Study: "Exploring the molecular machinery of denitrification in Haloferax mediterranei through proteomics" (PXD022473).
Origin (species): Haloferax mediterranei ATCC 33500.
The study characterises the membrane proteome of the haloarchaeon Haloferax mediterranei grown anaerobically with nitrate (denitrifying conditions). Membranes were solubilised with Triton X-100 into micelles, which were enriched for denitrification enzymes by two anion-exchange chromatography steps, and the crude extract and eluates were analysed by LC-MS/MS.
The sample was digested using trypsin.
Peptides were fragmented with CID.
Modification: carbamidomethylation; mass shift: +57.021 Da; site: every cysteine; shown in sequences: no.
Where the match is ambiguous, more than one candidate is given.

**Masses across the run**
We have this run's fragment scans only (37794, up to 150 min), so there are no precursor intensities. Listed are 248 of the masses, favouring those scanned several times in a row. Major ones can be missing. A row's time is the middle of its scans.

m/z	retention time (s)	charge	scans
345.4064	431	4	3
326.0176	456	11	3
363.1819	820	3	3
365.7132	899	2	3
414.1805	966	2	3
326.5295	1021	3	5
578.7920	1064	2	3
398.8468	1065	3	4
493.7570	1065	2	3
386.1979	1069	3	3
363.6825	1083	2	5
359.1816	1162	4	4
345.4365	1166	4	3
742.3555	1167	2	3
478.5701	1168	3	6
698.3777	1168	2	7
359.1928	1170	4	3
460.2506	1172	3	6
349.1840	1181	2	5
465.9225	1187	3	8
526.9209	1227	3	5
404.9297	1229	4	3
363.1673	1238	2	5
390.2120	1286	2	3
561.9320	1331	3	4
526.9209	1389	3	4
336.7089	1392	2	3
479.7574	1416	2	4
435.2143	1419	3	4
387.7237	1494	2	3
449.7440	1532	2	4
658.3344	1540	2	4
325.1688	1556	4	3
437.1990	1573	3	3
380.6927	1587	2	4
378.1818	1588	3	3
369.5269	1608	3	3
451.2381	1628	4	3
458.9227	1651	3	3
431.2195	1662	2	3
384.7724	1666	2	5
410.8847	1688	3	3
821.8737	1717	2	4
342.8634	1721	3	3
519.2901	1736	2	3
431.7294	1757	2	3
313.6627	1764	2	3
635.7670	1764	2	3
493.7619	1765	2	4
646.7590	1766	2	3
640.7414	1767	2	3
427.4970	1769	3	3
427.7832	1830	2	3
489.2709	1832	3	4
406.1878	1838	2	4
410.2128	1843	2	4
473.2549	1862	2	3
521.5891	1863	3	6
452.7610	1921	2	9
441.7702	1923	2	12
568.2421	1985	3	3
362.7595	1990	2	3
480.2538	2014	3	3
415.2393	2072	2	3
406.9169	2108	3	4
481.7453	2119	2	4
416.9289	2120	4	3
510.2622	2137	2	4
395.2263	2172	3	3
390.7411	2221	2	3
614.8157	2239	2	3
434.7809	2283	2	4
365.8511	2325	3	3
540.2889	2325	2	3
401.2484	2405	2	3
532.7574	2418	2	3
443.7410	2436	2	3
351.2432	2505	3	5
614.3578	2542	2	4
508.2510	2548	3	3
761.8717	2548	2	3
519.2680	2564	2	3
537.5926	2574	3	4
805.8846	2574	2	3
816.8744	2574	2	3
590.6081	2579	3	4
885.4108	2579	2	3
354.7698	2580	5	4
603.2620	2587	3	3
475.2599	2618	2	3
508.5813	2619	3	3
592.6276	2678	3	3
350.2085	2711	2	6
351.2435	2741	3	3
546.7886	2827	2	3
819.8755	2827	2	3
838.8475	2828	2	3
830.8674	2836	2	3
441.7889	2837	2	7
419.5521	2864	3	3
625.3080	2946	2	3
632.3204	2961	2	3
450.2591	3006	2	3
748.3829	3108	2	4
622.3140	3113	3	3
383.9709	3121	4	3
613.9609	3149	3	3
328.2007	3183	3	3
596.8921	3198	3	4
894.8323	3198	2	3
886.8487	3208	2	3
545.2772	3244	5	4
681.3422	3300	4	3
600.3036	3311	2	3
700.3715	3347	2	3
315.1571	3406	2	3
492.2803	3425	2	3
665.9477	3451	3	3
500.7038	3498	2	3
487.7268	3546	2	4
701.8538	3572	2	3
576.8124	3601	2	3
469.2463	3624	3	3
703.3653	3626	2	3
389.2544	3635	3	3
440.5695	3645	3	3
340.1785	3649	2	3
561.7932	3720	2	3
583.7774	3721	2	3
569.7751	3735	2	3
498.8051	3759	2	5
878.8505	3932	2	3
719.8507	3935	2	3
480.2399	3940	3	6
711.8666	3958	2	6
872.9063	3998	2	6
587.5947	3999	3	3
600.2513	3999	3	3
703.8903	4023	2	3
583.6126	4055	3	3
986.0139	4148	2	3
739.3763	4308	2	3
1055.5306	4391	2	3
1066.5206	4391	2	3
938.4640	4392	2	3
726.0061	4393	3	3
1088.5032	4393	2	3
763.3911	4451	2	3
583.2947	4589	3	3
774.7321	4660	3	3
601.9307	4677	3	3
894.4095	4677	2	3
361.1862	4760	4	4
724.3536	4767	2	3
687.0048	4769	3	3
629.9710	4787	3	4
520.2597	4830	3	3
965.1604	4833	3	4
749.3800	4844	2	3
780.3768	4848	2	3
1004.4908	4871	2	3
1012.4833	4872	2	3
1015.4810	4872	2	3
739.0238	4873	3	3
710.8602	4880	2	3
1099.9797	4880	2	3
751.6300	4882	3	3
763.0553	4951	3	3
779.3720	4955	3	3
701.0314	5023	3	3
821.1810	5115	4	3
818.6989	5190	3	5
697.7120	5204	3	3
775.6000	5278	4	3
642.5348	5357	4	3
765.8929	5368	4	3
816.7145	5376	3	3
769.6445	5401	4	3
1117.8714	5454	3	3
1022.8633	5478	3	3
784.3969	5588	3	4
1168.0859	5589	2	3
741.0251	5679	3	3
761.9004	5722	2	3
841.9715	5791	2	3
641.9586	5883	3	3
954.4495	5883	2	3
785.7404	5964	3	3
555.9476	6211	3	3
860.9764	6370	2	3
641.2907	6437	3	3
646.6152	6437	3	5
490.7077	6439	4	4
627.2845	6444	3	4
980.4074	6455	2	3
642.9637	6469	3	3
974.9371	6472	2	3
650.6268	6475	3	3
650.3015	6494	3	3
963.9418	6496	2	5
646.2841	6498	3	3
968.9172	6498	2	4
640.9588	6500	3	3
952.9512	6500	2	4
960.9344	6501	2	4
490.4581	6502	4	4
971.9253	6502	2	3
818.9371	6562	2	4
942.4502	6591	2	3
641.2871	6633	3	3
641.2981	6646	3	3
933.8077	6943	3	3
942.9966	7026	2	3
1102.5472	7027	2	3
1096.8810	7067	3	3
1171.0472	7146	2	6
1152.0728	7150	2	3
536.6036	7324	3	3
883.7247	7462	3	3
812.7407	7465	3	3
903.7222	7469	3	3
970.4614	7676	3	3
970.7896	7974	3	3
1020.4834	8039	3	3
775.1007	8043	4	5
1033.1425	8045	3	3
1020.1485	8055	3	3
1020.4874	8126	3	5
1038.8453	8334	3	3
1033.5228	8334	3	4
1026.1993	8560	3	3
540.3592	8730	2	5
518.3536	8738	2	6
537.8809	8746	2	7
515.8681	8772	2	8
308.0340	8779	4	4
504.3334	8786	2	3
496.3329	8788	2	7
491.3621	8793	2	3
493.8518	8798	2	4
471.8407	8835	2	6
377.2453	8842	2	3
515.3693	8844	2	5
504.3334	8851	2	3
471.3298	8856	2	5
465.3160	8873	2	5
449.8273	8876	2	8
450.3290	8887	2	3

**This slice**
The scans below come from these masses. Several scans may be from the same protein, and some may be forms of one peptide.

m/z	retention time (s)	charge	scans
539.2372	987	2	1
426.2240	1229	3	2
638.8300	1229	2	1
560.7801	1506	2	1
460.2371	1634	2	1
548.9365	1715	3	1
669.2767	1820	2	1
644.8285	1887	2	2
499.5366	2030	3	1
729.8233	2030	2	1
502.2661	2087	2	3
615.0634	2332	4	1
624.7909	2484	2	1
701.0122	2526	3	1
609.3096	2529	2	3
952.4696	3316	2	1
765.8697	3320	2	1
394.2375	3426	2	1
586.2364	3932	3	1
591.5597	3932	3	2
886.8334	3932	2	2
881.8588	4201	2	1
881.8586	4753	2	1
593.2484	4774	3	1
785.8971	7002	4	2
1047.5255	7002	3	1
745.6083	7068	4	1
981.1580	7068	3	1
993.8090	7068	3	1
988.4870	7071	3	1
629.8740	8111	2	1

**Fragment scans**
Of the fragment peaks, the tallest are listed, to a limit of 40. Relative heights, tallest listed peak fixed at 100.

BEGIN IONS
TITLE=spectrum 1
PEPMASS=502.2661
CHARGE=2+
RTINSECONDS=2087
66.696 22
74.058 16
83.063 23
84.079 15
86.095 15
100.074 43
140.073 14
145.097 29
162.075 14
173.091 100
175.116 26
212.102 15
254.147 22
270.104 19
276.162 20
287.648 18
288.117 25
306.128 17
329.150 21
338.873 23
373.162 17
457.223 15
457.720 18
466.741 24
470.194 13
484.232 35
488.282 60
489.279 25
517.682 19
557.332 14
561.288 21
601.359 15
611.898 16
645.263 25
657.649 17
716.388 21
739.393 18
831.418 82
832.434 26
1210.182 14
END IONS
Suggested sequence: ATDDIEAIR (confidence 90%)
Protein: CopG family transcriptional regulator (HFX_2647, I3R7W5)
Fragment matches: 74.058 [immonium T], 86.095 [immonium L/I], 145.097 [a2], 173.091 [b2], 175.116 [y1], 270.104 [b3-H2O], 288.117 [b3], 466.741 [y8^2], 488.282 [y4], 601.359 [y5], 645.263 [b6], 716.388 [y6], 831.418 [y7]

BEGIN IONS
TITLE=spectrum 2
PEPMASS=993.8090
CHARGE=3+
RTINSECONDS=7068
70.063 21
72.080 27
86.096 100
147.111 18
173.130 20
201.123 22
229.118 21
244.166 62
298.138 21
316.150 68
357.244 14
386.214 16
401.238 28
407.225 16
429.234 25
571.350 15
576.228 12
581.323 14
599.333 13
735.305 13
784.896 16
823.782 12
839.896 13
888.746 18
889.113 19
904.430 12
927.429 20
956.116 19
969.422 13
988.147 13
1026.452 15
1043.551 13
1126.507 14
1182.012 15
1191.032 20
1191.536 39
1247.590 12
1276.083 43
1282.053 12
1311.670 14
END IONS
Suggested sequence: LSDIGIETVADLVGADAEEVGDDINVSPK with a calcium ion in place of two protons (+37.947 Da) (unlocalised) (confidence 40%)
Protein: Helix-hairpin-helix domain-containing protein (HFX_0671, I3R2D4), if the peptide is right
Fragment matches: 70.063 [immonium P], 72.080 [immonium V], 86.096 [immonium L/I], 147.111 [y1], 173.130 [a2], 201.123 [b2], 229.118 [internal DI], 244.166 [y2], 298.138 [b3-H2O], 316.150 [b3], 401.238 [a4], 429.234 [b4], 581.323 [b6-H2O], 599.333 [b6], 927.429 [y9-NH3], 988.147 [parent-NH3^3], 1026.452 [y20^2], 1043.551 [y10], 1126.507 [y22^2], 1182.012 [y23-H2O^2], 1191.032 [y23^2], 1191.536 [y23^2+i], 1247.590 [y24^2], 1276.083 [y25^2]

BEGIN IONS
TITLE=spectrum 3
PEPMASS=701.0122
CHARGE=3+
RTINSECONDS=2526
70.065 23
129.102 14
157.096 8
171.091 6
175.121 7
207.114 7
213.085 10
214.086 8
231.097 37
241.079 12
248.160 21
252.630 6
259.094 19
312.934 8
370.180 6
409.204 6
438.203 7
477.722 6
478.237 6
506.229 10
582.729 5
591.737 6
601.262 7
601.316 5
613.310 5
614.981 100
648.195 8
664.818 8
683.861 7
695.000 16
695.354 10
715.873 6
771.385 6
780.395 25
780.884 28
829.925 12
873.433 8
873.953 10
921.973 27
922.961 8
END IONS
Suggested sequence: EEPSVETEAAVKEPVEETK (confidence 90%)
Protein: Helix-hairpin-helix domain-containing protein (HFX_0671, I3R2D4)
Fragment matches: 70.065 [immonium P], 129.102 [y1-H2O], 231.097 [a2], 241.079 [b2-H2O], 248.160 [y2], 259.094 [b2], 614.981 [y17^3], 695.000 [parent-H2O^3], 715.873 [y13^2], 771.385 [y14-H2O^2], 780.395 [y14^2], 829.925 [y15^2], 873.433 [y16^2], 921.973 [y17^2]

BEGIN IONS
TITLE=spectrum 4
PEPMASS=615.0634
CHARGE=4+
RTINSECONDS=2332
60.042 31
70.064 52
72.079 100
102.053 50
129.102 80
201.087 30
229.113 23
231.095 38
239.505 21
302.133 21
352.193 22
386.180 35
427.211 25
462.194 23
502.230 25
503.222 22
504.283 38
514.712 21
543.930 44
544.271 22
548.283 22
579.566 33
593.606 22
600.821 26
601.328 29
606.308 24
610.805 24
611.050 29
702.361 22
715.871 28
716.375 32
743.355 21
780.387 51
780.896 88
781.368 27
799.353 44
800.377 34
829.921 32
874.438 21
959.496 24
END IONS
Relative to scan 3, this peptide measures about 356.21 Da heavier. Shared peaks include scan 3's y13^2, y14^2 and y15^2.
Suggested sequence: AEREEPSVETEAAVKEPVEETK (confidence 90%)
Protein: Helix-hairpin-helix domain-containing protein (HFX_0671, I3R2D4)
Fragment matches: 70.064 [immonium P], 72.079 [immonium V], 102.053 [immonium E], 129.102 [y1-H2O], 201.087 [b2], 302.133 [internal TEA], 600.821 [y11^2], 601.328 [y11^2+i], 702.361 [y6], 715.871 [y13^2], 716.375 [y13^2+i], 780.387 [y14^2], 780.896 [y14^2+i], 799.353 [b7], 829.921 [y15^2], 959.496 [y8]

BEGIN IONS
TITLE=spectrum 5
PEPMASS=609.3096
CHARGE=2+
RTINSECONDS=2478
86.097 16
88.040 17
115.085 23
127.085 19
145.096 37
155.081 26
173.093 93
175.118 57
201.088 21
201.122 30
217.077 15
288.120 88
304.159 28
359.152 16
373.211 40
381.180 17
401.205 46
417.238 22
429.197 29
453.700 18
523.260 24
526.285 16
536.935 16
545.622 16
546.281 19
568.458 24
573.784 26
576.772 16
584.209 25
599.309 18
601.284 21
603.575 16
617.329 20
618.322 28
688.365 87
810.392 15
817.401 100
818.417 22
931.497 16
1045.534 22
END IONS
Suggested sequence: ATDIEAAELER (confidence 99%)
Protein: CopG family transcriptional regulator (HFX_2647, I3R7W5)
Fragment matches: 86.097 [immonium L/I], 88.040 [immonium D], 145.096 [a2], 155.081 [b2-H2O], 173.093 [b2], 175.118 [y1], 201.088 [internal EA], 288.120 [b3], 304.159 [y2], 373.211 [a4], 401.205 [b4], 417.238 [y3], 429.197 [internal DIEA], 523.260 [y9^2], 546.281 [y4], 573.784 [y10^2], 599.309 [y5-H2O], 601.284 [b6], 617.329 [y5], 688.365 [y6], 817.401 [y7], 1045.534 [y9]

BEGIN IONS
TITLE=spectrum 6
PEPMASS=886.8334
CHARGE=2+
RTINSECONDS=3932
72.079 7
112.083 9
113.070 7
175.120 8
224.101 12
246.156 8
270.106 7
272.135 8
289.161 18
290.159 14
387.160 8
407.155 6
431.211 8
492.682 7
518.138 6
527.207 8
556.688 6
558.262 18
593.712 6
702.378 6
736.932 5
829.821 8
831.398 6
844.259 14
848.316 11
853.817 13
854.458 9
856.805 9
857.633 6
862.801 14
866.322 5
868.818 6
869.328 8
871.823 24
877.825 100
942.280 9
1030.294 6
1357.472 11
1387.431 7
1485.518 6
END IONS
Suggested sequence: SYFEMMDSSVPGDNR + a calcium ion in place of two protons (+37.947 Da) (site open) (confidence 40%)
Protein: PHA granule-associated protein PhaP (phaP, I3R9Z2), if the peptide is right
Fragment matches: 72.079 [immonium V], 175.120 [y1], 270.106 [internal PGD], 272.135 [y2-NH3], 289.161 [y2], 387.160 [y3-NH3], 492.682 [y9^2], 527.207 [b4], 558.262 [y5], 831.398 [y8], 877.825 [parent-H2O^2], 942.280 [b7], 1357.472 [y12-H2O]

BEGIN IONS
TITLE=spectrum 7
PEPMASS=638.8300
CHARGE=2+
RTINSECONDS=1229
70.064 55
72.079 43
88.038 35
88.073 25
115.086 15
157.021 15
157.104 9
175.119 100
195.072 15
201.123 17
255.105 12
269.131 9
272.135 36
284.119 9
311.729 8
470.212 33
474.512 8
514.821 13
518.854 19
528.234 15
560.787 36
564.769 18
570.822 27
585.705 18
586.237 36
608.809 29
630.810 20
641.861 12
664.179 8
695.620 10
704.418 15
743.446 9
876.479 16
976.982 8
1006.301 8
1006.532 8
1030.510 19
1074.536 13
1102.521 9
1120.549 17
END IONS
Suggested sequence: RDETATVTVER (confidence 90%)
Protein: Helix-hairpin-helix domain-containing protein (HFX_0671, I3R2D4)
Fragment matches: 72.079 [immonium V], 175.119 [y1], 255.105 [b2-NH3], 272.135 [b2], 876.479 [y8], 1120.549 [y10]

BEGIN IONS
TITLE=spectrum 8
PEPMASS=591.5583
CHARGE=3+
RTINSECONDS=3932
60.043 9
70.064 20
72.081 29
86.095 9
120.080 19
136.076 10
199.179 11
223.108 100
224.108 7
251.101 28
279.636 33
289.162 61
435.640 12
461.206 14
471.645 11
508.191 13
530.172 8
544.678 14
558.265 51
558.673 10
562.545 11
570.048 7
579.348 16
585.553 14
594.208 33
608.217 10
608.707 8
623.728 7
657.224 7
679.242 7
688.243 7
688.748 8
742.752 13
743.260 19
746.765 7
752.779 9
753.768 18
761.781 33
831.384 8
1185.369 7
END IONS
Suggested sequence: SYFEMMDSSVPGDNR and a calcium ion in place of two protons (+37.947 Da), position not fixed by the fragments (confidence 90%)
Protein: PHA granule-associated protein PhaP (phaP, I3R9Z2)
Fragment matches: 70.064 [immonium P], 72.081 [immonium V], 120.080 [immonium F], 136.076 [immonium Y], 223.108 [a2], 251.101 [b2], 279.636 [y5^2], 289.162 [y2], 461.206 [y4], 508.191 [y13^3], 558.265 [y5], 562.545 [y14^3], 585.553 [parent-H2O^3], 623.728 [y11^2], 679.242 [y12-H2O^2], 688.243 [y12^2], 688.748 [y12^2+i], 752.779 [y13-H2O^2], 761.781 [y13^2], 831.384 [y8]

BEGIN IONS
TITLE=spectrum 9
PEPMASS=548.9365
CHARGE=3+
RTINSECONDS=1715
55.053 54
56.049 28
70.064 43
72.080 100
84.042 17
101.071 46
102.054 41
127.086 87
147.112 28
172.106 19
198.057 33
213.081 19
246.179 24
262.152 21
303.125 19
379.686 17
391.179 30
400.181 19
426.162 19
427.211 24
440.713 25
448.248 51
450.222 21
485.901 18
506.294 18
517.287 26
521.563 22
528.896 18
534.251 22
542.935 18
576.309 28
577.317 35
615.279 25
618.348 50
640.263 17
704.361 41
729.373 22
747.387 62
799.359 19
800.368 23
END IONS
Suggested sequence: AEREEPSVETEAAVK (confidence 90%)
Protein: Helix-hairpin-helix domain-containing protein (HFX_0671, I3R2D4)
Fragment matches: 70.064 [immonium P], 72.080 [immonium V], 102.054 [immonium E], 147.112 [y1], 246.179 [y2], 391.179 [b7-H2O^2], 400.181 [b7^2], 440.713 [b8-H2O^2], 542.935 [parent-H2O^3], 615.279 [b5], 618.348 [y6], 729.373 [y7-H2O], 747.387 [y7], 799.359 [b7]

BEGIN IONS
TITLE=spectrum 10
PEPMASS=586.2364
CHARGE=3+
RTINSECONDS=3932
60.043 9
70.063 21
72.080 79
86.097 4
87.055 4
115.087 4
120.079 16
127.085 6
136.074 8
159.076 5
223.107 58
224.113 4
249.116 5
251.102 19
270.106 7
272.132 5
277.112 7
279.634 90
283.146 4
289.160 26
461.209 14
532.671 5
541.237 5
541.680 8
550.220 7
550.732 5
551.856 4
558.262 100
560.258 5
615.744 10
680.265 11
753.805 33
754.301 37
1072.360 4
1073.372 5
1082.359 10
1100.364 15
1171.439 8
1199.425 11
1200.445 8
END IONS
Relative to scan 8, the neutral mass is about 15.97 Da lighter. The peaks in common include that scan's b2, y2, y4, y5 and y5^2. Moved by the same mass, divided by the ion's charge: scan 8's y11^2 to 615.744, y12^2 to 680.265, y13^2 to 753.805.
Suggested sequence: SYFEMMDSSVPGDNR, carrying a sodium ion in place of a proton (+21.982 Da) at an undetermined site (confidence 90%)
Protein: PHA granule-associated protein PhaP (phaP, I3R9Z2)
Fragment matches: 60.043 [a1], 70.063 [immonium P], 72.080 [immonium V], 87.055 [immonium N], 120.079 [immonium F], 136.074 [immonium Y], 223.107 [a2], 251.102 [b2], 270.106 [internal PGD], 272.132 [y2-NH3], 279.634 [y5^2], 289.160 [y2], 461.209 [y4], 541.237 [y5-NH3], 550.220 [y10^2], 558.262 [y5], 615.744 [y11^2], 680.265 [y12^2], 753.805 [y13^2], 754.301 [y13^2+i], 1082.359 [b9-H2O], 1100.364 [b9], 1171.439 [a10], 1199.425 [b10]

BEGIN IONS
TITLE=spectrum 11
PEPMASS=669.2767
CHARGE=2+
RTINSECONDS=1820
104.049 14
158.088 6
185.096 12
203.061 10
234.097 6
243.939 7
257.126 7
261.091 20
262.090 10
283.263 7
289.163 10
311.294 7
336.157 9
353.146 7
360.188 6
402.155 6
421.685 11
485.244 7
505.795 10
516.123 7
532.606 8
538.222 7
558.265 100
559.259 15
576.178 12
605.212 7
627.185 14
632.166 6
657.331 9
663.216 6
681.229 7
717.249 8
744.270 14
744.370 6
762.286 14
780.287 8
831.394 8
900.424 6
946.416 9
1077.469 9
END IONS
Relative to scan 10, this peptide measures about 419.15 Da lighter. Recurring here: scan 10's y2 and y5. Shifted by that mass: scan 10's b9 to 681.229 (b6 here), b10 to 780.287 (b7 here).
Suggested sequence: EMMDSSVPGDNR (confidence 99%)
Protein: PHA granule-associated protein PhaP (phaP, I3R9Z2)
Fragment matches: 261.091 [b2], 289.163 [y2], 558.265 [y5], 576.178 [b5-H2O], 657.331 [y6], 663.216 [b6-H2O], 681.229 [b6], 744.370 [y7], 762.286 [b7-H2O], 780.287 [b7], 831.394 [y8], 946.416 [y9], 1077.469 [y10]

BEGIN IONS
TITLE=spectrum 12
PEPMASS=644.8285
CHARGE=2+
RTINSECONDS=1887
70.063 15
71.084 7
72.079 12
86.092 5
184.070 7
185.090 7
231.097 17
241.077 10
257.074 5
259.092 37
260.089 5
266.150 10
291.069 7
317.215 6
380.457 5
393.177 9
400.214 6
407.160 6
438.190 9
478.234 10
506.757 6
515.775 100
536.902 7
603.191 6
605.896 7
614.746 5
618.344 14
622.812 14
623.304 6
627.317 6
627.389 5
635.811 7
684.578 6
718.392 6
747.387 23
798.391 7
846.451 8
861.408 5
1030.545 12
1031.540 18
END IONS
Suggested sequence: EEPSVETEAAVK (confidence 90%)
Protein: Helix-hairpin-helix domain-containing protein (HFX_0671, I3R2D4)
Fragment matches: 70.063 [immonium P], 72.079 [immonium V], 185.090 [internal PS], 231.097 [a2], 259.092 [b2], 317.215 [y3], 515.775 [y10^2], 618.344 [y6], 635.811 [parent-H2O^2], 747.387 [y7], 846.451 [y8], 1030.545 [y10]

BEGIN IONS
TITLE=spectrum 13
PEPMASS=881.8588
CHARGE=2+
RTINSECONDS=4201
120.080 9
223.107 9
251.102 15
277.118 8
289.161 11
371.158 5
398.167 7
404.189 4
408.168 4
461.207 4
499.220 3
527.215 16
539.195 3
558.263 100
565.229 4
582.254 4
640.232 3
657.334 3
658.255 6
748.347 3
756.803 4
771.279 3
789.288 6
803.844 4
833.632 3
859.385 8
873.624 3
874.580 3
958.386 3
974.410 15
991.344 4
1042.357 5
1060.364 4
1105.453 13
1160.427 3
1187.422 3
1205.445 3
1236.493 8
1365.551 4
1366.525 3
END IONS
Against scan 10, this peptide measures about 6.02 Da heavier. The peaks in common include scan 10's b2, y2, y4 and y5. Shifted by that mass, divided by the ion's charge: scan 10's b10 to 1205.445, y13^2 to 756.803.
Suggested sequence: SYFEMMDSS[Formyl]VPGDNR (confidence 70%); alternatively SYFEMMDS[Formyl]SVPGDNR (confidence 20%)
Protein: PHA granule-associated protein PhaP (phaP, I3R9Z2)
Fragment matches for the leading candidate: 120.080 [immonium F], 223.107 [a2], 251.102 [b2], 277.118 [internal FE], 289.161 [y2], 398.167 [b3], 404.189 [y3], 461.207 [y4], 499.220 [a4], 527.215 [b4], 539.195 [internal FEMM], 558.263 [y5], 640.232 [b5-H2O], 657.334 [y6], 658.255 [b5], 756.803 [y13^2], 771.279 [b6-H2O], 789.288 [b6], 859.385 [y8], 974.410 [y9], 991.344 [b8], 1105.453 [y10], 1187.422 [b10-H2O], 1205.445 [b10], 1236.493 [y11], 1365.551 [y12]

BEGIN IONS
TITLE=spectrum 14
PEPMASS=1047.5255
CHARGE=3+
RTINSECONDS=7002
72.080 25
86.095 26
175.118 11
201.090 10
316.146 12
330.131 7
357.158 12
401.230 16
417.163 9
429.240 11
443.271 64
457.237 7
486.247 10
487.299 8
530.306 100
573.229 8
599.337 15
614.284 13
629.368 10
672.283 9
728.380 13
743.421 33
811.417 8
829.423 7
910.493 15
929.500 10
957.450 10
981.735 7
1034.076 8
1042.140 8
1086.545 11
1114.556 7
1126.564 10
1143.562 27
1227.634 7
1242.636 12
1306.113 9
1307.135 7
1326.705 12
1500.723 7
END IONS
Suggested sequence: LSDIGIETVADLVGADAEEVGDDINVSPK[Carbamyl]R (confidence 90%)
Protein: Helix-hairpin-helix domain-containing protein (HFX_0671, I3R2D4)
Fragment matches: 72.080 [immonium V], 86.095 [immonium L/I], 175.118 [y1], 316.146 [b3], 443.271 [y3], 486.247 [b5], 530.306 [y4], 599.337 [b6], 629.368 [y5], 728.380 [b7], 743.421 [y6], 811.417 [b8-H2O], 829.423 [b8], 910.493 [b9-H2O], 957.450 [y18^2], 1086.545 [y9], 1114.556 [b11], 1143.562 [y10], 1227.634 [b12], 1242.636 [y11], 1326.705 [b13], 1500.723 [y13]

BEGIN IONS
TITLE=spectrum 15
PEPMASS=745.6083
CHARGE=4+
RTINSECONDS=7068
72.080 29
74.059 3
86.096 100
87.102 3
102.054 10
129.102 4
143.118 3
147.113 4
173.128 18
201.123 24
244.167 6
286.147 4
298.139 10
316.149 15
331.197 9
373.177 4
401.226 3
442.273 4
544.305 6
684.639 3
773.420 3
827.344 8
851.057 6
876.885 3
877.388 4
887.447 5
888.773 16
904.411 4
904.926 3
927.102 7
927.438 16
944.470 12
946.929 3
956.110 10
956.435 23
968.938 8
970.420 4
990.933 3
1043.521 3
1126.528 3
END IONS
Suggested sequence: LSDIGIETVADLVGADAEEVGDDINVSPK plus a calcium ion in place of two protons (+37.947 Da), site not determined (confidence 40%)
Protein: Helix-hairpin-helix domain-containing protein (HFX_0671, I3R2D4), if the peptide is right
Fragment matches: 72.080 [immonium V], 74.059 [y1^2], 86.096 [immonium L/I], 102.054 [immonium E], 129.102 [y1-H2O], 147.113 [y1], 173.128 [a2], 201.123 [b2], 244.167 [y2], 298.139 [b3-H2O], 316.149 [b3], 331.197 [y3], 544.305 [y5], 827.344 [y16^2], 876.885 [y17^2], 877.388 [y17^2+i], 887.447 [y8], 927.438 [y9-NH3], 944.470 [y9], 990.933 [y19^2], 1043.521 [y10], 1126.528 [y22^2]

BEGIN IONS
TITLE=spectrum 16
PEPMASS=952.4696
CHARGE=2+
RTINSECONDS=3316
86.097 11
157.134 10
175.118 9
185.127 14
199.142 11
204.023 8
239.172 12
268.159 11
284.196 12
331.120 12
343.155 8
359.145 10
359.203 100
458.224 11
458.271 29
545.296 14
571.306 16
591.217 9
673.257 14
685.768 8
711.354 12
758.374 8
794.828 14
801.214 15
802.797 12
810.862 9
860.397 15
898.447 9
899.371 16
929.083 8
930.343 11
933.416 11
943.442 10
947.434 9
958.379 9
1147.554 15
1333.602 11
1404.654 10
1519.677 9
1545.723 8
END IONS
Suggested sequence: LAVTDAGESLDDTASVPSR (confidence 99%)
Protein: CopG family transcriptional regulator (HFX_2647, I3R7W5)
Fragment matches: 86.097 [immonium L/I], 157.134 [a2], 175.118 [y1], 185.127 [b2], 284.196 [b3], 359.203 [y3], 458.271 [y4], 545.296 [y5], 571.306 [b6], 810.862 [y16^2], 860.397 [y17^2], 943.442 [parent-H2O^2], 947.434 [y9], 1147.554 [y11], 1333.602 [y13], 1404.654 [y14], 1519.677 [y15], 1545.723 [b16]

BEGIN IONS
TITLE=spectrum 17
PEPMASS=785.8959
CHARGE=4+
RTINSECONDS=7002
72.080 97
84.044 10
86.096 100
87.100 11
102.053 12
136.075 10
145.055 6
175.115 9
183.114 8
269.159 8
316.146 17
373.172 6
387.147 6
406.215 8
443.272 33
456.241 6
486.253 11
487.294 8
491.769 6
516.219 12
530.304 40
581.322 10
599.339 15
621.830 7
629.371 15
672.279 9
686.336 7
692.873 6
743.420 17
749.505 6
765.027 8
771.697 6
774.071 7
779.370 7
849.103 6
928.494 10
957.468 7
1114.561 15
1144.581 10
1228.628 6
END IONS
Suggested sequence: LSDIGIETVADLVGADAEEVGDDINVSPK[Carbamyl]R (confidence 40%)
Protein: Helix-hairpin-helix domain-containing protein (HFX_0671, I3R2D4), if the peptide is right
Fragment matches: 72.080 [immonium V], 84.044 [immonium E-H2O], 86.096 [immonium L/I], 87.100 [immonium L/I+i], 183.114 [b2-H2O], 269.159 [internal PK[Carbamyl]], 316.146 [b3], 373.172 [internal SDIG], 443.272 [y3], 486.253 [b5], 530.304 [y4], 581.322 [b6-H2O], 599.339 [b6], 621.830 [y11^2], 629.371 [y5], 686.336 [y12^2], 743.420 [y6], 928.494 [b9], 957.468 [y18^2], 1114.561 [b11]

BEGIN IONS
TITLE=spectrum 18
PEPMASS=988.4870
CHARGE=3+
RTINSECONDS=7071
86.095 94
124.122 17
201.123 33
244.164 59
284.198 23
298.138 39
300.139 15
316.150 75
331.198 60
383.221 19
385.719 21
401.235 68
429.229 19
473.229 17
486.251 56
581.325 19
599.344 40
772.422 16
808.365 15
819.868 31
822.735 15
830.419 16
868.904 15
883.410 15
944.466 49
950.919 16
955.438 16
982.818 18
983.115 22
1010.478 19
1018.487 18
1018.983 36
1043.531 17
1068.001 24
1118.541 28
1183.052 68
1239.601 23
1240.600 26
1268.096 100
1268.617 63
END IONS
Compared with scan 14, this peptide measures about 177.12 Da lighter. The peaks in common include scan 14's b3, b5 and b6. Shifted by that mass, divided by the ion's charge: scan 14's y18^2 to 868.904 (y17^2 here).
Suggested sequence: LSDIGIETVADLVGADAEEVGDDINVSPK plus a sodium ion in place of a proton (+21.982 Da), site not determined (confidence 90%)
Protein: Helix-hairpin-helix domain-containing protein (HFX_0671, I3R2D4)
Fragment matches: 86.095 [immonium L/I], 201.123 [b2], 244.164 [y2], 284.198 [internal IGI], 298.138 [b3-H2O], 316.150 [b3], 331.198 [y3], 429.229 [b4], 486.251 [b5], 581.325 [b6-H2O], 599.344 [b6], 772.422 [y7], 868.904 [y17^2], 944.466 [y9], 982.818 [parent-NH3^3], 1018.487 [y20^2], 1018.983 [y20^2+i], 1043.531 [y10], 1068.001 [y21^2], 1118.541 [y22^2], 1183.052 [y23^2], 1239.601 [y24^2], 1268.096 [y25^2]

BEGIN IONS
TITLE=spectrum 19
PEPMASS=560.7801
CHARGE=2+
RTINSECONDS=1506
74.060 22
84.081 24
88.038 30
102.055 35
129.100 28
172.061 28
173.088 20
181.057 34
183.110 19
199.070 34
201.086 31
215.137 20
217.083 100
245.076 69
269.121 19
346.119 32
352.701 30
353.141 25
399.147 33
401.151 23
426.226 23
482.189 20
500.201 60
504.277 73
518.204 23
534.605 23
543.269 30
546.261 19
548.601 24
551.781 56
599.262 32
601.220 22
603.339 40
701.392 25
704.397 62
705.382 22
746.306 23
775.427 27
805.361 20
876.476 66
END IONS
Suggested sequence: DETATVTVER (confidence 99%)
Protein: Helix-hairpin-helix domain-containing protein (HFX_0671, I3R2D4)
Fragment matches: 74.060 [immonium T], 88.038 [immonium D], 102.055 [immonium E], 217.083 [a2], 245.076 [b2], 346.119 [b3], 352.701 [y6^2], 399.147 [b4-H2O], 500.201 [b5-H2O], 504.277 [y4], 518.204 [b5], 551.781 [parent-H2O^2], 599.262 [b6-H2O], 603.339 [y5], 704.397 [y6], 775.427 [y7], 876.476 [y8]

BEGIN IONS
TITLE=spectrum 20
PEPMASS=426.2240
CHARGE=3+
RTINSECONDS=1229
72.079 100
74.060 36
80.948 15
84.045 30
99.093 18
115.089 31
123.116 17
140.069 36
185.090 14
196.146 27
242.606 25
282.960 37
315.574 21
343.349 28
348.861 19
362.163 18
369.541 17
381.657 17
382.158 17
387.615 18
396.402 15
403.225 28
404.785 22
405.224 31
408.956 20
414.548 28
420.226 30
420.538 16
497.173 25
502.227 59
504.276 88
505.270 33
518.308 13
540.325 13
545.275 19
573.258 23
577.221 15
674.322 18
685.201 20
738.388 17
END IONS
Compared with scan 19, this peptide measures about 156.10 Da heavier. The peaks in common include that scan's y4. Shifted by that mass: that scan's b3 to 502.227 (b4 here), b5 to 674.322 (b6 here).
Suggested sequence: RDETATVTVER (confidence 98%)
Protein: Helix-hairpin-helix domain-containing protein (HFX_0671, I3R2D4)
Fragment matches: 72.079 [immonium V], 74.060 [immonium T], 84.045 [immonium E-H2O], 403.225 [y3], 420.538 [parent-NH3^3], 502.227 [b4], 504.276 [y4], 573.258 [b5], 674.322 [b6]

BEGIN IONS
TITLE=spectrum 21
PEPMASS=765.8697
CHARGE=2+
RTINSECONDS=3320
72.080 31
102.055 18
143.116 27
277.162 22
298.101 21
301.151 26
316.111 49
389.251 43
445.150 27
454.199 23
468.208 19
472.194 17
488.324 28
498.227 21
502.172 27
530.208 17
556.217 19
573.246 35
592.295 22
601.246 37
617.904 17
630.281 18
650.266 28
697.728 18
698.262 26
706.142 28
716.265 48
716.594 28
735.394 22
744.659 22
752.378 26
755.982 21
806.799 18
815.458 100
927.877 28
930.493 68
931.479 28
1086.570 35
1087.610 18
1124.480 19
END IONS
Suggested sequence: ADEEGVDPETVLTR (confidence 99%)
Protein: CopG family transcriptional regulator (HFX_2647, I3R7W5)
Fragment matches: 72.080 [immonium V], 102.055 [immonium E], 298.101 [b3-H2O], 316.111 [b3], 389.251 [y3], 445.150 [b4], 488.324 [y4], 502.172 [b5], 573.246 [a6], 601.246 [b6], 698.262 [b7-H2O], 716.265 [b7], 815.458 [y7], 930.493 [y8], 1086.570 [y10], 1124.480 [b11-H2O]

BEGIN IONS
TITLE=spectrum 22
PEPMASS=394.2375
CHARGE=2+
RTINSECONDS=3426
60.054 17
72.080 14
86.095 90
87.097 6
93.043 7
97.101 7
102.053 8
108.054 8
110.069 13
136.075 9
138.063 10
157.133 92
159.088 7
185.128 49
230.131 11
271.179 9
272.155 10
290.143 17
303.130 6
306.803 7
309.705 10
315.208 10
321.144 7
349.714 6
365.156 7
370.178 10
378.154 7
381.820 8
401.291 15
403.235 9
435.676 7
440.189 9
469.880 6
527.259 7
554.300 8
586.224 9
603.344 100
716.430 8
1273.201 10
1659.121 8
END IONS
Suggested sequence: ALSDLLR (confidence 85%)
Protein: CopG family transcriptional regulator (HFX_2647, I3R7W5)
Fragment matches: 86.095 [immonium L/I], 157.133 [a2], 185.128 [b2], 271.179 [y2-NH3], 272.155 [b3], 349.714 [y6-H2O^2], 401.291 [y3], 603.344 [y5], 716.430 [y6]

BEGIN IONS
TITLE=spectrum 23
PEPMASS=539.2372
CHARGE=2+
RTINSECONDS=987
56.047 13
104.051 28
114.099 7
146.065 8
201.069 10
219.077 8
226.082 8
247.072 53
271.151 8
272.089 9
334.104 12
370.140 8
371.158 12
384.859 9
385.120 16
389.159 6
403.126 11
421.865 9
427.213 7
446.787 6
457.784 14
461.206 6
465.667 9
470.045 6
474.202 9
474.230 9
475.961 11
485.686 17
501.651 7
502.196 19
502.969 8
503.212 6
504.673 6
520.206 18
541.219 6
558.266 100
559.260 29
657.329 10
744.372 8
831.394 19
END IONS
Compared with scan 11, this peptide measures about 260.08 Da lighter. The peaks in common include scan 11's y5, y6, y7 and y8. Moved by the same mass: that scan's b7 to 520.206 (b5 here).
Suggested sequence: MDSSVPGDNR (confidence 99%)
Protein: PHA granule-associated protein PhaP (phaP, I3R9Z2)
Fragment matches: 104.051 [immonium M], 219.077 [a2], 247.072 [b2], 271.151 [y2-H2O], 334.104 [b3], 403.126 [b4-H2O], 461.206 [y4], 502.196 [b5-H2O], 520.206 [b5], 558.266 [y5], 657.329 [y6], 744.372 [y7], 831.394 [y8]

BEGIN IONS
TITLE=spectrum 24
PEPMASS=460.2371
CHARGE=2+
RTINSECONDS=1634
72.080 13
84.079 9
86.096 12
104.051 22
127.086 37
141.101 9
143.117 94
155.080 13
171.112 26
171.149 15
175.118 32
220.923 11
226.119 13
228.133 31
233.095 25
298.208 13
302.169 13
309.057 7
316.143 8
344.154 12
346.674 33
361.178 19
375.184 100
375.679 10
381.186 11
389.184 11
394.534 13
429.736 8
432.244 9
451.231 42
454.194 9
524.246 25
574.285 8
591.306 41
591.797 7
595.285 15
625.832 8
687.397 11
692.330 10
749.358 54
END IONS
Suggested sequence: GIGPAYADR (confidence 99%)
Protein: Helix-hairpin-helix domain-containing protein (HFX_0671, I3R2D4)
Fragment matches: 86.096 [immonium L/I], 127.086 [internal GP-CO], 143.117 [a2], 155.080 [internal GP], 171.112 [b2], 175.118 [y1], 226.119 [internal GPA], 228.133 [b3], 344.154 [y3-NH3], 346.674 [y6^2], 361.178 [y3], 375.184 [y7^2], 389.184 [internal GPAY], 451.231 [parent-H2O^2], 524.246 [y4], 595.285 [y5], 692.330 [y6], 749.358 [y7]

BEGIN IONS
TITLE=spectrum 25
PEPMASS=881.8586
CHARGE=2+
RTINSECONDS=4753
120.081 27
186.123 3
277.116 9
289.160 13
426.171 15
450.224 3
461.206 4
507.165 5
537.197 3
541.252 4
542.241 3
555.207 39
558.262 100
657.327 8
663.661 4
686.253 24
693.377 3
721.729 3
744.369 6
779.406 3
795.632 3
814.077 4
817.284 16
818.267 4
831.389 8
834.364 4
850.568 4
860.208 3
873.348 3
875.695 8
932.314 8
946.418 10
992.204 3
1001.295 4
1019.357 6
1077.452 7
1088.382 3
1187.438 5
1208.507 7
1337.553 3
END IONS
Against scan 10, the neutral mass is about 6.02 Da heavier. Recurring here: that scan's y2, y4 and y5.
Suggested sequence: [Formyl]-SYFEMMDSSVPGDNR (confidence 85%)
Protein: PHA granule-associated protein PhaP (phaP, I3R9Z2)
Fragment matches: 120.081 [immonium F], 277.116 [internal FE], 289.160 [y2], 426.171 [b3], 461.206 [y4], 537.197 [b4-H2O], 555.207 [b4], 558.262 [y5], 657.327 [y6], 686.253 [b5], 744.369 [y7], 817.284 [b6], 831.389 [y8], 873.348 [parent-NH3^2], 932.314 [b7], 946.418 [y9], 1019.357 [b8], 1077.452 [y10], 1088.382 [b9-H2O], 1187.438 [b10-H2O], 1208.507 [y11], 1337.553 [y12]

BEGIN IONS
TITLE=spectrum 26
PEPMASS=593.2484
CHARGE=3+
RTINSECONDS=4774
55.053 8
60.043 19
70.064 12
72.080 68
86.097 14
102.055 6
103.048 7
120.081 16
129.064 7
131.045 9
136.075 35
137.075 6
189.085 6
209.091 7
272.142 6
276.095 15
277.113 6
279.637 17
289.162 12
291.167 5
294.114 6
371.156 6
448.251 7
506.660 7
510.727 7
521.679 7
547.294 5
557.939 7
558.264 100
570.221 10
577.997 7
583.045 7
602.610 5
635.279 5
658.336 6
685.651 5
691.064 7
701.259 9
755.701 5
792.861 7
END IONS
Suggested sequence: [Carbamyl]-SYFEMMDSSVPGDNR (confidence 40%)
Protein: PHA granule-associated protein PhaP (phaP, I3R9Z2), if the peptide is right
Fragment matches: 60.043 [immonium S], 70.064 [immonium P], 72.080 [immonium V], 102.055 [immonium E], 120.081 [immonium F], 131.045 [b1], 136.075 [immonium Y], 276.095 [b2-H2O], 279.637 [y5^2], 289.162 [y2], 558.264 [y5], 570.221 [b4], 701.259 [b5]

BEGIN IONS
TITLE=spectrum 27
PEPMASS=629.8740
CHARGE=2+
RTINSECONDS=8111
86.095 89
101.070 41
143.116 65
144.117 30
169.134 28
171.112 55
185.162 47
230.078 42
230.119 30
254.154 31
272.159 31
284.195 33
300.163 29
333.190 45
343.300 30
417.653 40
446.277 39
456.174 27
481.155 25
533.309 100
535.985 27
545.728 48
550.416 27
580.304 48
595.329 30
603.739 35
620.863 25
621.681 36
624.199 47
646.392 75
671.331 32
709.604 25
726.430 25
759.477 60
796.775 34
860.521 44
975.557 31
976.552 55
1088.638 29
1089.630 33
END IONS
Suggested sequence: GLLDTILSLWK (confidence 99%)
Protein: Helix-hairpin-helix domain-containing protein (HFX_0671, I3R2D4)
Fragment matches: 86.095 [immonium L/I], 143.116 [a2], 171.112 [b2], 284.195 [b3], 333.190 [y2], 446.277 [y3], 533.309 [y4], 620.863 [parent-H2O^2], 646.392 [y5], 726.430 [b7], 759.477 [y6], 860.521 [y7], 975.557 [y8], 1088.638 [y9]

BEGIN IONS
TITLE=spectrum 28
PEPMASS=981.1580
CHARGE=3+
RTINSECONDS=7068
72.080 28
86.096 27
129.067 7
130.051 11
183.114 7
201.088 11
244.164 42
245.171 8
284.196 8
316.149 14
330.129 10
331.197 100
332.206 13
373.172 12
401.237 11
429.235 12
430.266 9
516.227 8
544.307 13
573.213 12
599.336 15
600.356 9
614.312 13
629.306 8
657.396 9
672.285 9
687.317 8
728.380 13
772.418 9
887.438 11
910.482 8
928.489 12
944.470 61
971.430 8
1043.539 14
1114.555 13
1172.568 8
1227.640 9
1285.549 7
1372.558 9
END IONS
Against scan 18, this peptide measures about 21.99 Da lighter. Shared peaks include scan 18's b3, b4, b6, y2, y3, y7, y9 and y10.
Suggested sequence: LSDIGIETVADLVGADAEEVGDDINVSPK (confidence 99%)
Protein: Helix-hairpin-helix domain-containing protein (HFX_0671, I3R2D4)
Fragment matches: 72.080 [immonium V], 86.096 [immonium L/I], 129.067 [internal GA], 183.114 [b2-H2O], 201.088 [internal AE], 244.164 [y2], 284.196 [internal IGI], 316.149 [b3], 330.129 [internal AEE], 331.197 [y3], 373.172 [internal SDIG], 401.237 [a4], 429.235 [b4], 430.266 [y4], 544.307 [y5], 599.336 [b6], 657.396 [y6], 728.380 [b7], 772.418 [y7], 887.438 [y8], 910.482 [b9-H2O], 928.489 [b9], 944.470 [y9], 1043.539 [y10], 1114.555 [b11], 1172.568 [y11], 1227.640 [b12]

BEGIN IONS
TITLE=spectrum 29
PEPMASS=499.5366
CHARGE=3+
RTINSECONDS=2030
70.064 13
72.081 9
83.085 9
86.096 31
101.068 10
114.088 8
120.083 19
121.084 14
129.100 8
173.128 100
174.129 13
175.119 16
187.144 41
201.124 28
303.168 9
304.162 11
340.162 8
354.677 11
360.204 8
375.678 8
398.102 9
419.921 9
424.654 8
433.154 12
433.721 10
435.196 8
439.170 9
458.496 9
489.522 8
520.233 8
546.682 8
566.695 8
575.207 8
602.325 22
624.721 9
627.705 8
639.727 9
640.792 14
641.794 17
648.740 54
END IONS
Suggested sequence: SIFGGDSSSTSEER + a calcium ion in place of two protons (+37.947 Da) (site open) (confidence 40%)
Protein: Helix-hairpin-helix domain-containing protein (HFX_0671, I3R2D4), if the peptide is right
Fragment matches: 86.096 [immonium L/I], 120.083 [immonium F], 173.128 [a2], 174.129 [a2+i], 175.119 [y1], 201.124 [b2], 304.162 [y2], 520.233 [y4], 546.682 [y10^2], 566.695 [y11-NH3^2], 575.207 [y11^2], 639.727 [y12-H2O^2], 648.740 [y12^2]

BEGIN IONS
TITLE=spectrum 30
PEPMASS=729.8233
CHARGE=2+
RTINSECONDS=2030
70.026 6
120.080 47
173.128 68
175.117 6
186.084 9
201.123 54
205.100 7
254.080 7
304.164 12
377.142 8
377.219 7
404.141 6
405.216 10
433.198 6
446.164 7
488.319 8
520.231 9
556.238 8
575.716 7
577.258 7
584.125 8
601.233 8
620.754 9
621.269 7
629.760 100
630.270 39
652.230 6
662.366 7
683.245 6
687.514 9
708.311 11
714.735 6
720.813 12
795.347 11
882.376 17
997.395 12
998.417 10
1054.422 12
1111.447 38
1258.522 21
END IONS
Suggested sequence: SIFGGDSSSTSEER (confidence 99%)
Protein: Helix-hairpin-helix domain-containing protein (HFX_0671, I3R2D4)
Fragment matches: 120.080 [immonium F], 173.128 [a2], 175.117 [y1], 201.123 [b2], 304.164 [y2], 377.142 [internal FGGD], 377.219 [a4], 405.216 [b4], 433.198 [y3], 520.231 [y4], 556.238 [y11^2], 577.258 [b6], 620.754 [y12-H2O^2], 629.760 [y12^2], 708.311 [y6], 720.813 [parent-H2O^2], 795.347 [y7], 882.376 [y8], 997.395 [y9], 1054.422 [y10], 1111.447 [y11], 1258.522 [y12]

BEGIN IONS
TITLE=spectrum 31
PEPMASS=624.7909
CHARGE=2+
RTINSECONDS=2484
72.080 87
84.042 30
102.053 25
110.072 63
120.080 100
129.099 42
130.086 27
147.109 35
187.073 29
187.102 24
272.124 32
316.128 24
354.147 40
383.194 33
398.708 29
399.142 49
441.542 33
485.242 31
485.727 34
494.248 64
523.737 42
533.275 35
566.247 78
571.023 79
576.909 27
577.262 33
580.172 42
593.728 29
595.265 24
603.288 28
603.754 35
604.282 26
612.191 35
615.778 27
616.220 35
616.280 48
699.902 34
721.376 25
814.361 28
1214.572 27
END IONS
Suggested sequence: VGDLEDDLDEK with an M+1 precursor (confidence 35%)
Protein: CopG family transcriptional regulator (HFX_2647, I3R7W5), if the peptide is right
Fragment matches: 72.080 [immonium V], 130.086 [y1-NH3], 272.124 [b3], 566.247 [y10-NH3^2], 615.778 [parent-NH3^2], 616.280 [parent-NH3^2+i]

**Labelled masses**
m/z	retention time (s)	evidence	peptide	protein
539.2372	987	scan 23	MDSSVPGDNR	phaP
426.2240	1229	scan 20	RDETATVTVER	Helix-hairpin-helix domain-containing protein (I3R2D4)
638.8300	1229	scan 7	RDETATVTVER	Helix-hairpin-helix domain-containing protein (I3R2D4)
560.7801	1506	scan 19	DETATVTVER	Helix-hairpin-helix domain-containing protein (I3R2D4)
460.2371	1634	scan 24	GIGPAYADR	Helix-hairpin-helix domain-containing protein (I3R2D4)
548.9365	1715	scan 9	AEREEPSVETEAAVK	Helix-hairpin-helix domain-containing protein (I3R2D4)
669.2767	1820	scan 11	EMMDSSVPGDNR	phaP
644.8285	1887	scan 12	EEPSVETEAAVK	Helix-hairpin-helix domain-containing protein (I3R2D4)
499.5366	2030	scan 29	SIFGGDSSSTSEER and a calcium ion in place of two protons (+37.947 Da), position not fixed by the fragments (only a guess)	Helix-hairpin-helix domain-containing protein (I3R2D4), if the peptide is right
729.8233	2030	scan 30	SIFGGDSSSTSEER	Helix-hairpin-helix domain-containing protein (I3R2D4)
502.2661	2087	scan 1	ATDDIEAIR	CopG family transcriptional regulator (I3R7W5)
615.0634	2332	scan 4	AEREEPSVETEAAVKEPVEETK	Helix-hairpin-helix domain-containing protein (I3R2D4)
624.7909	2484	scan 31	VGDLEDDLDEK with an M+1 precursor (only a guess)	CopG family transcriptional regulator (I3R7W5), if the peptide is right
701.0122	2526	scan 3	EEPSVETEAAVKEPVEETK	Helix-hairpin-helix domain-containing protein (I3R2D4)
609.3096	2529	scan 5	ATDIEAAELER	CopG family transcriptional regulator (I3R7W5)
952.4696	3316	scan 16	LAVTDAGESLDDTASVPSR	CopG family transcriptional regulator (I3R7W5)
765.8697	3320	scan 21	ADEEGVDPETVLTR	CopG family transcriptional regulator (I3R7W5)
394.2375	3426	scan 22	ALSDLLR	CopG family transcriptional regulator (I3R7W5)
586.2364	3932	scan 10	SYFEMMDSSVPGDNR with a sodium ion in place of a proton (+21.982 Da) (unlocalised)	phaP
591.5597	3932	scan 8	SYFEMMDSSVPGDNR with a calcium ion in place of two protons (+37.947 Da); the site is not settled	phaP
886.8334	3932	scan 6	SYFEMMDSSVPGDNR and a calcium ion in place of two protons (+37.947 Da), position not fixed by the fragments (only a guess)	phaP, if the peptide is right
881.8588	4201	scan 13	SYFEMMDSS[Formyl]VPGDNR (site uncertain)	phaP
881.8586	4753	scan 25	[Formyl]-SYFEMMDSSVPGDNR	phaP
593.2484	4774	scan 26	[Carbamyl]-SYFEMMDSSVPGDNR (only a guess)	phaP, if the peptide is right
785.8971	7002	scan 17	LSDIGIETVADLVGADAEEVGDDINVSPK[Carbamyl]R (only a guess)	Helix-hairpin-helix domain-containing protein (I3R2D4), if the peptide is right
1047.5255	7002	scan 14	LSDIGIETVADLVGADAEEVGDDINVSPK[Carbamyl]R	Helix-hairpin-helix domain-containing protein (I3R2D4)
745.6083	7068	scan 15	LSDIGIETVADLVGADAEEVGDDINVSPK with a calcium ion in place of two protons (+37.947 Da) (unlocalised) (only a guess)	Helix-hairpin-helix domain-containing protein (I3R2D4), if the peptide is right
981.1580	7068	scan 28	LSDIGIETVADLVGADAEEVGDDINVSPK	Helix-hairpin-helix domain-containing protein (I3R2D4)
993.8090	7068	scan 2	LSDIGIETVADLVGADAEEVGDDINVSPK plus a calcium ion in place of two protons (+37.947 Da), site not determined (only a guess)	Helix-hairpin-helix domain-containing protein (I3R2D4), if the peptide is right
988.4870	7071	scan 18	LSDIGIETVADLVGADAEEVGDDINVSPK with a sodium ion in place of a proton (+21.982 Da) (unlocalised)	Helix-hairpin-helix domain-containing protein (I3R2D4)
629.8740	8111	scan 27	GLLDTILSLWK	Helix-hairpin-helix domain-containing protein (I3R2D4)

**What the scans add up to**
- Scans 1, 5, 16, 21 and 22: 5 peptides of CopG family transcriptional regulator (HFX_2647, I3R7W5). These scans cover residues 21-34, 41-59, 112-120, 169-179 and 181-187 of its 298 residues. Scan 31 may belong here too.
- Scans 3, 4, 7, 9, 12, 14, 18, 19, 20, 24, 27, 28 and 30: 11 peptides of Helix-hairpin-helix domain-containing protein (HFX_0671, I3R2D4). These scans cover residues 2-37, 41-62 and 206-244 of its 254 residues. Scans 2, 15, 17 and 29 may belong here too.
- Scans 8, 10, 11, 13, 23 and 25: 3 peptides of PHA granule-associated protein PhaP (phaP, I3R9Z2). These scans cover residues 64-78 of its 154 residues. Scans 6 and 26 may belong here too.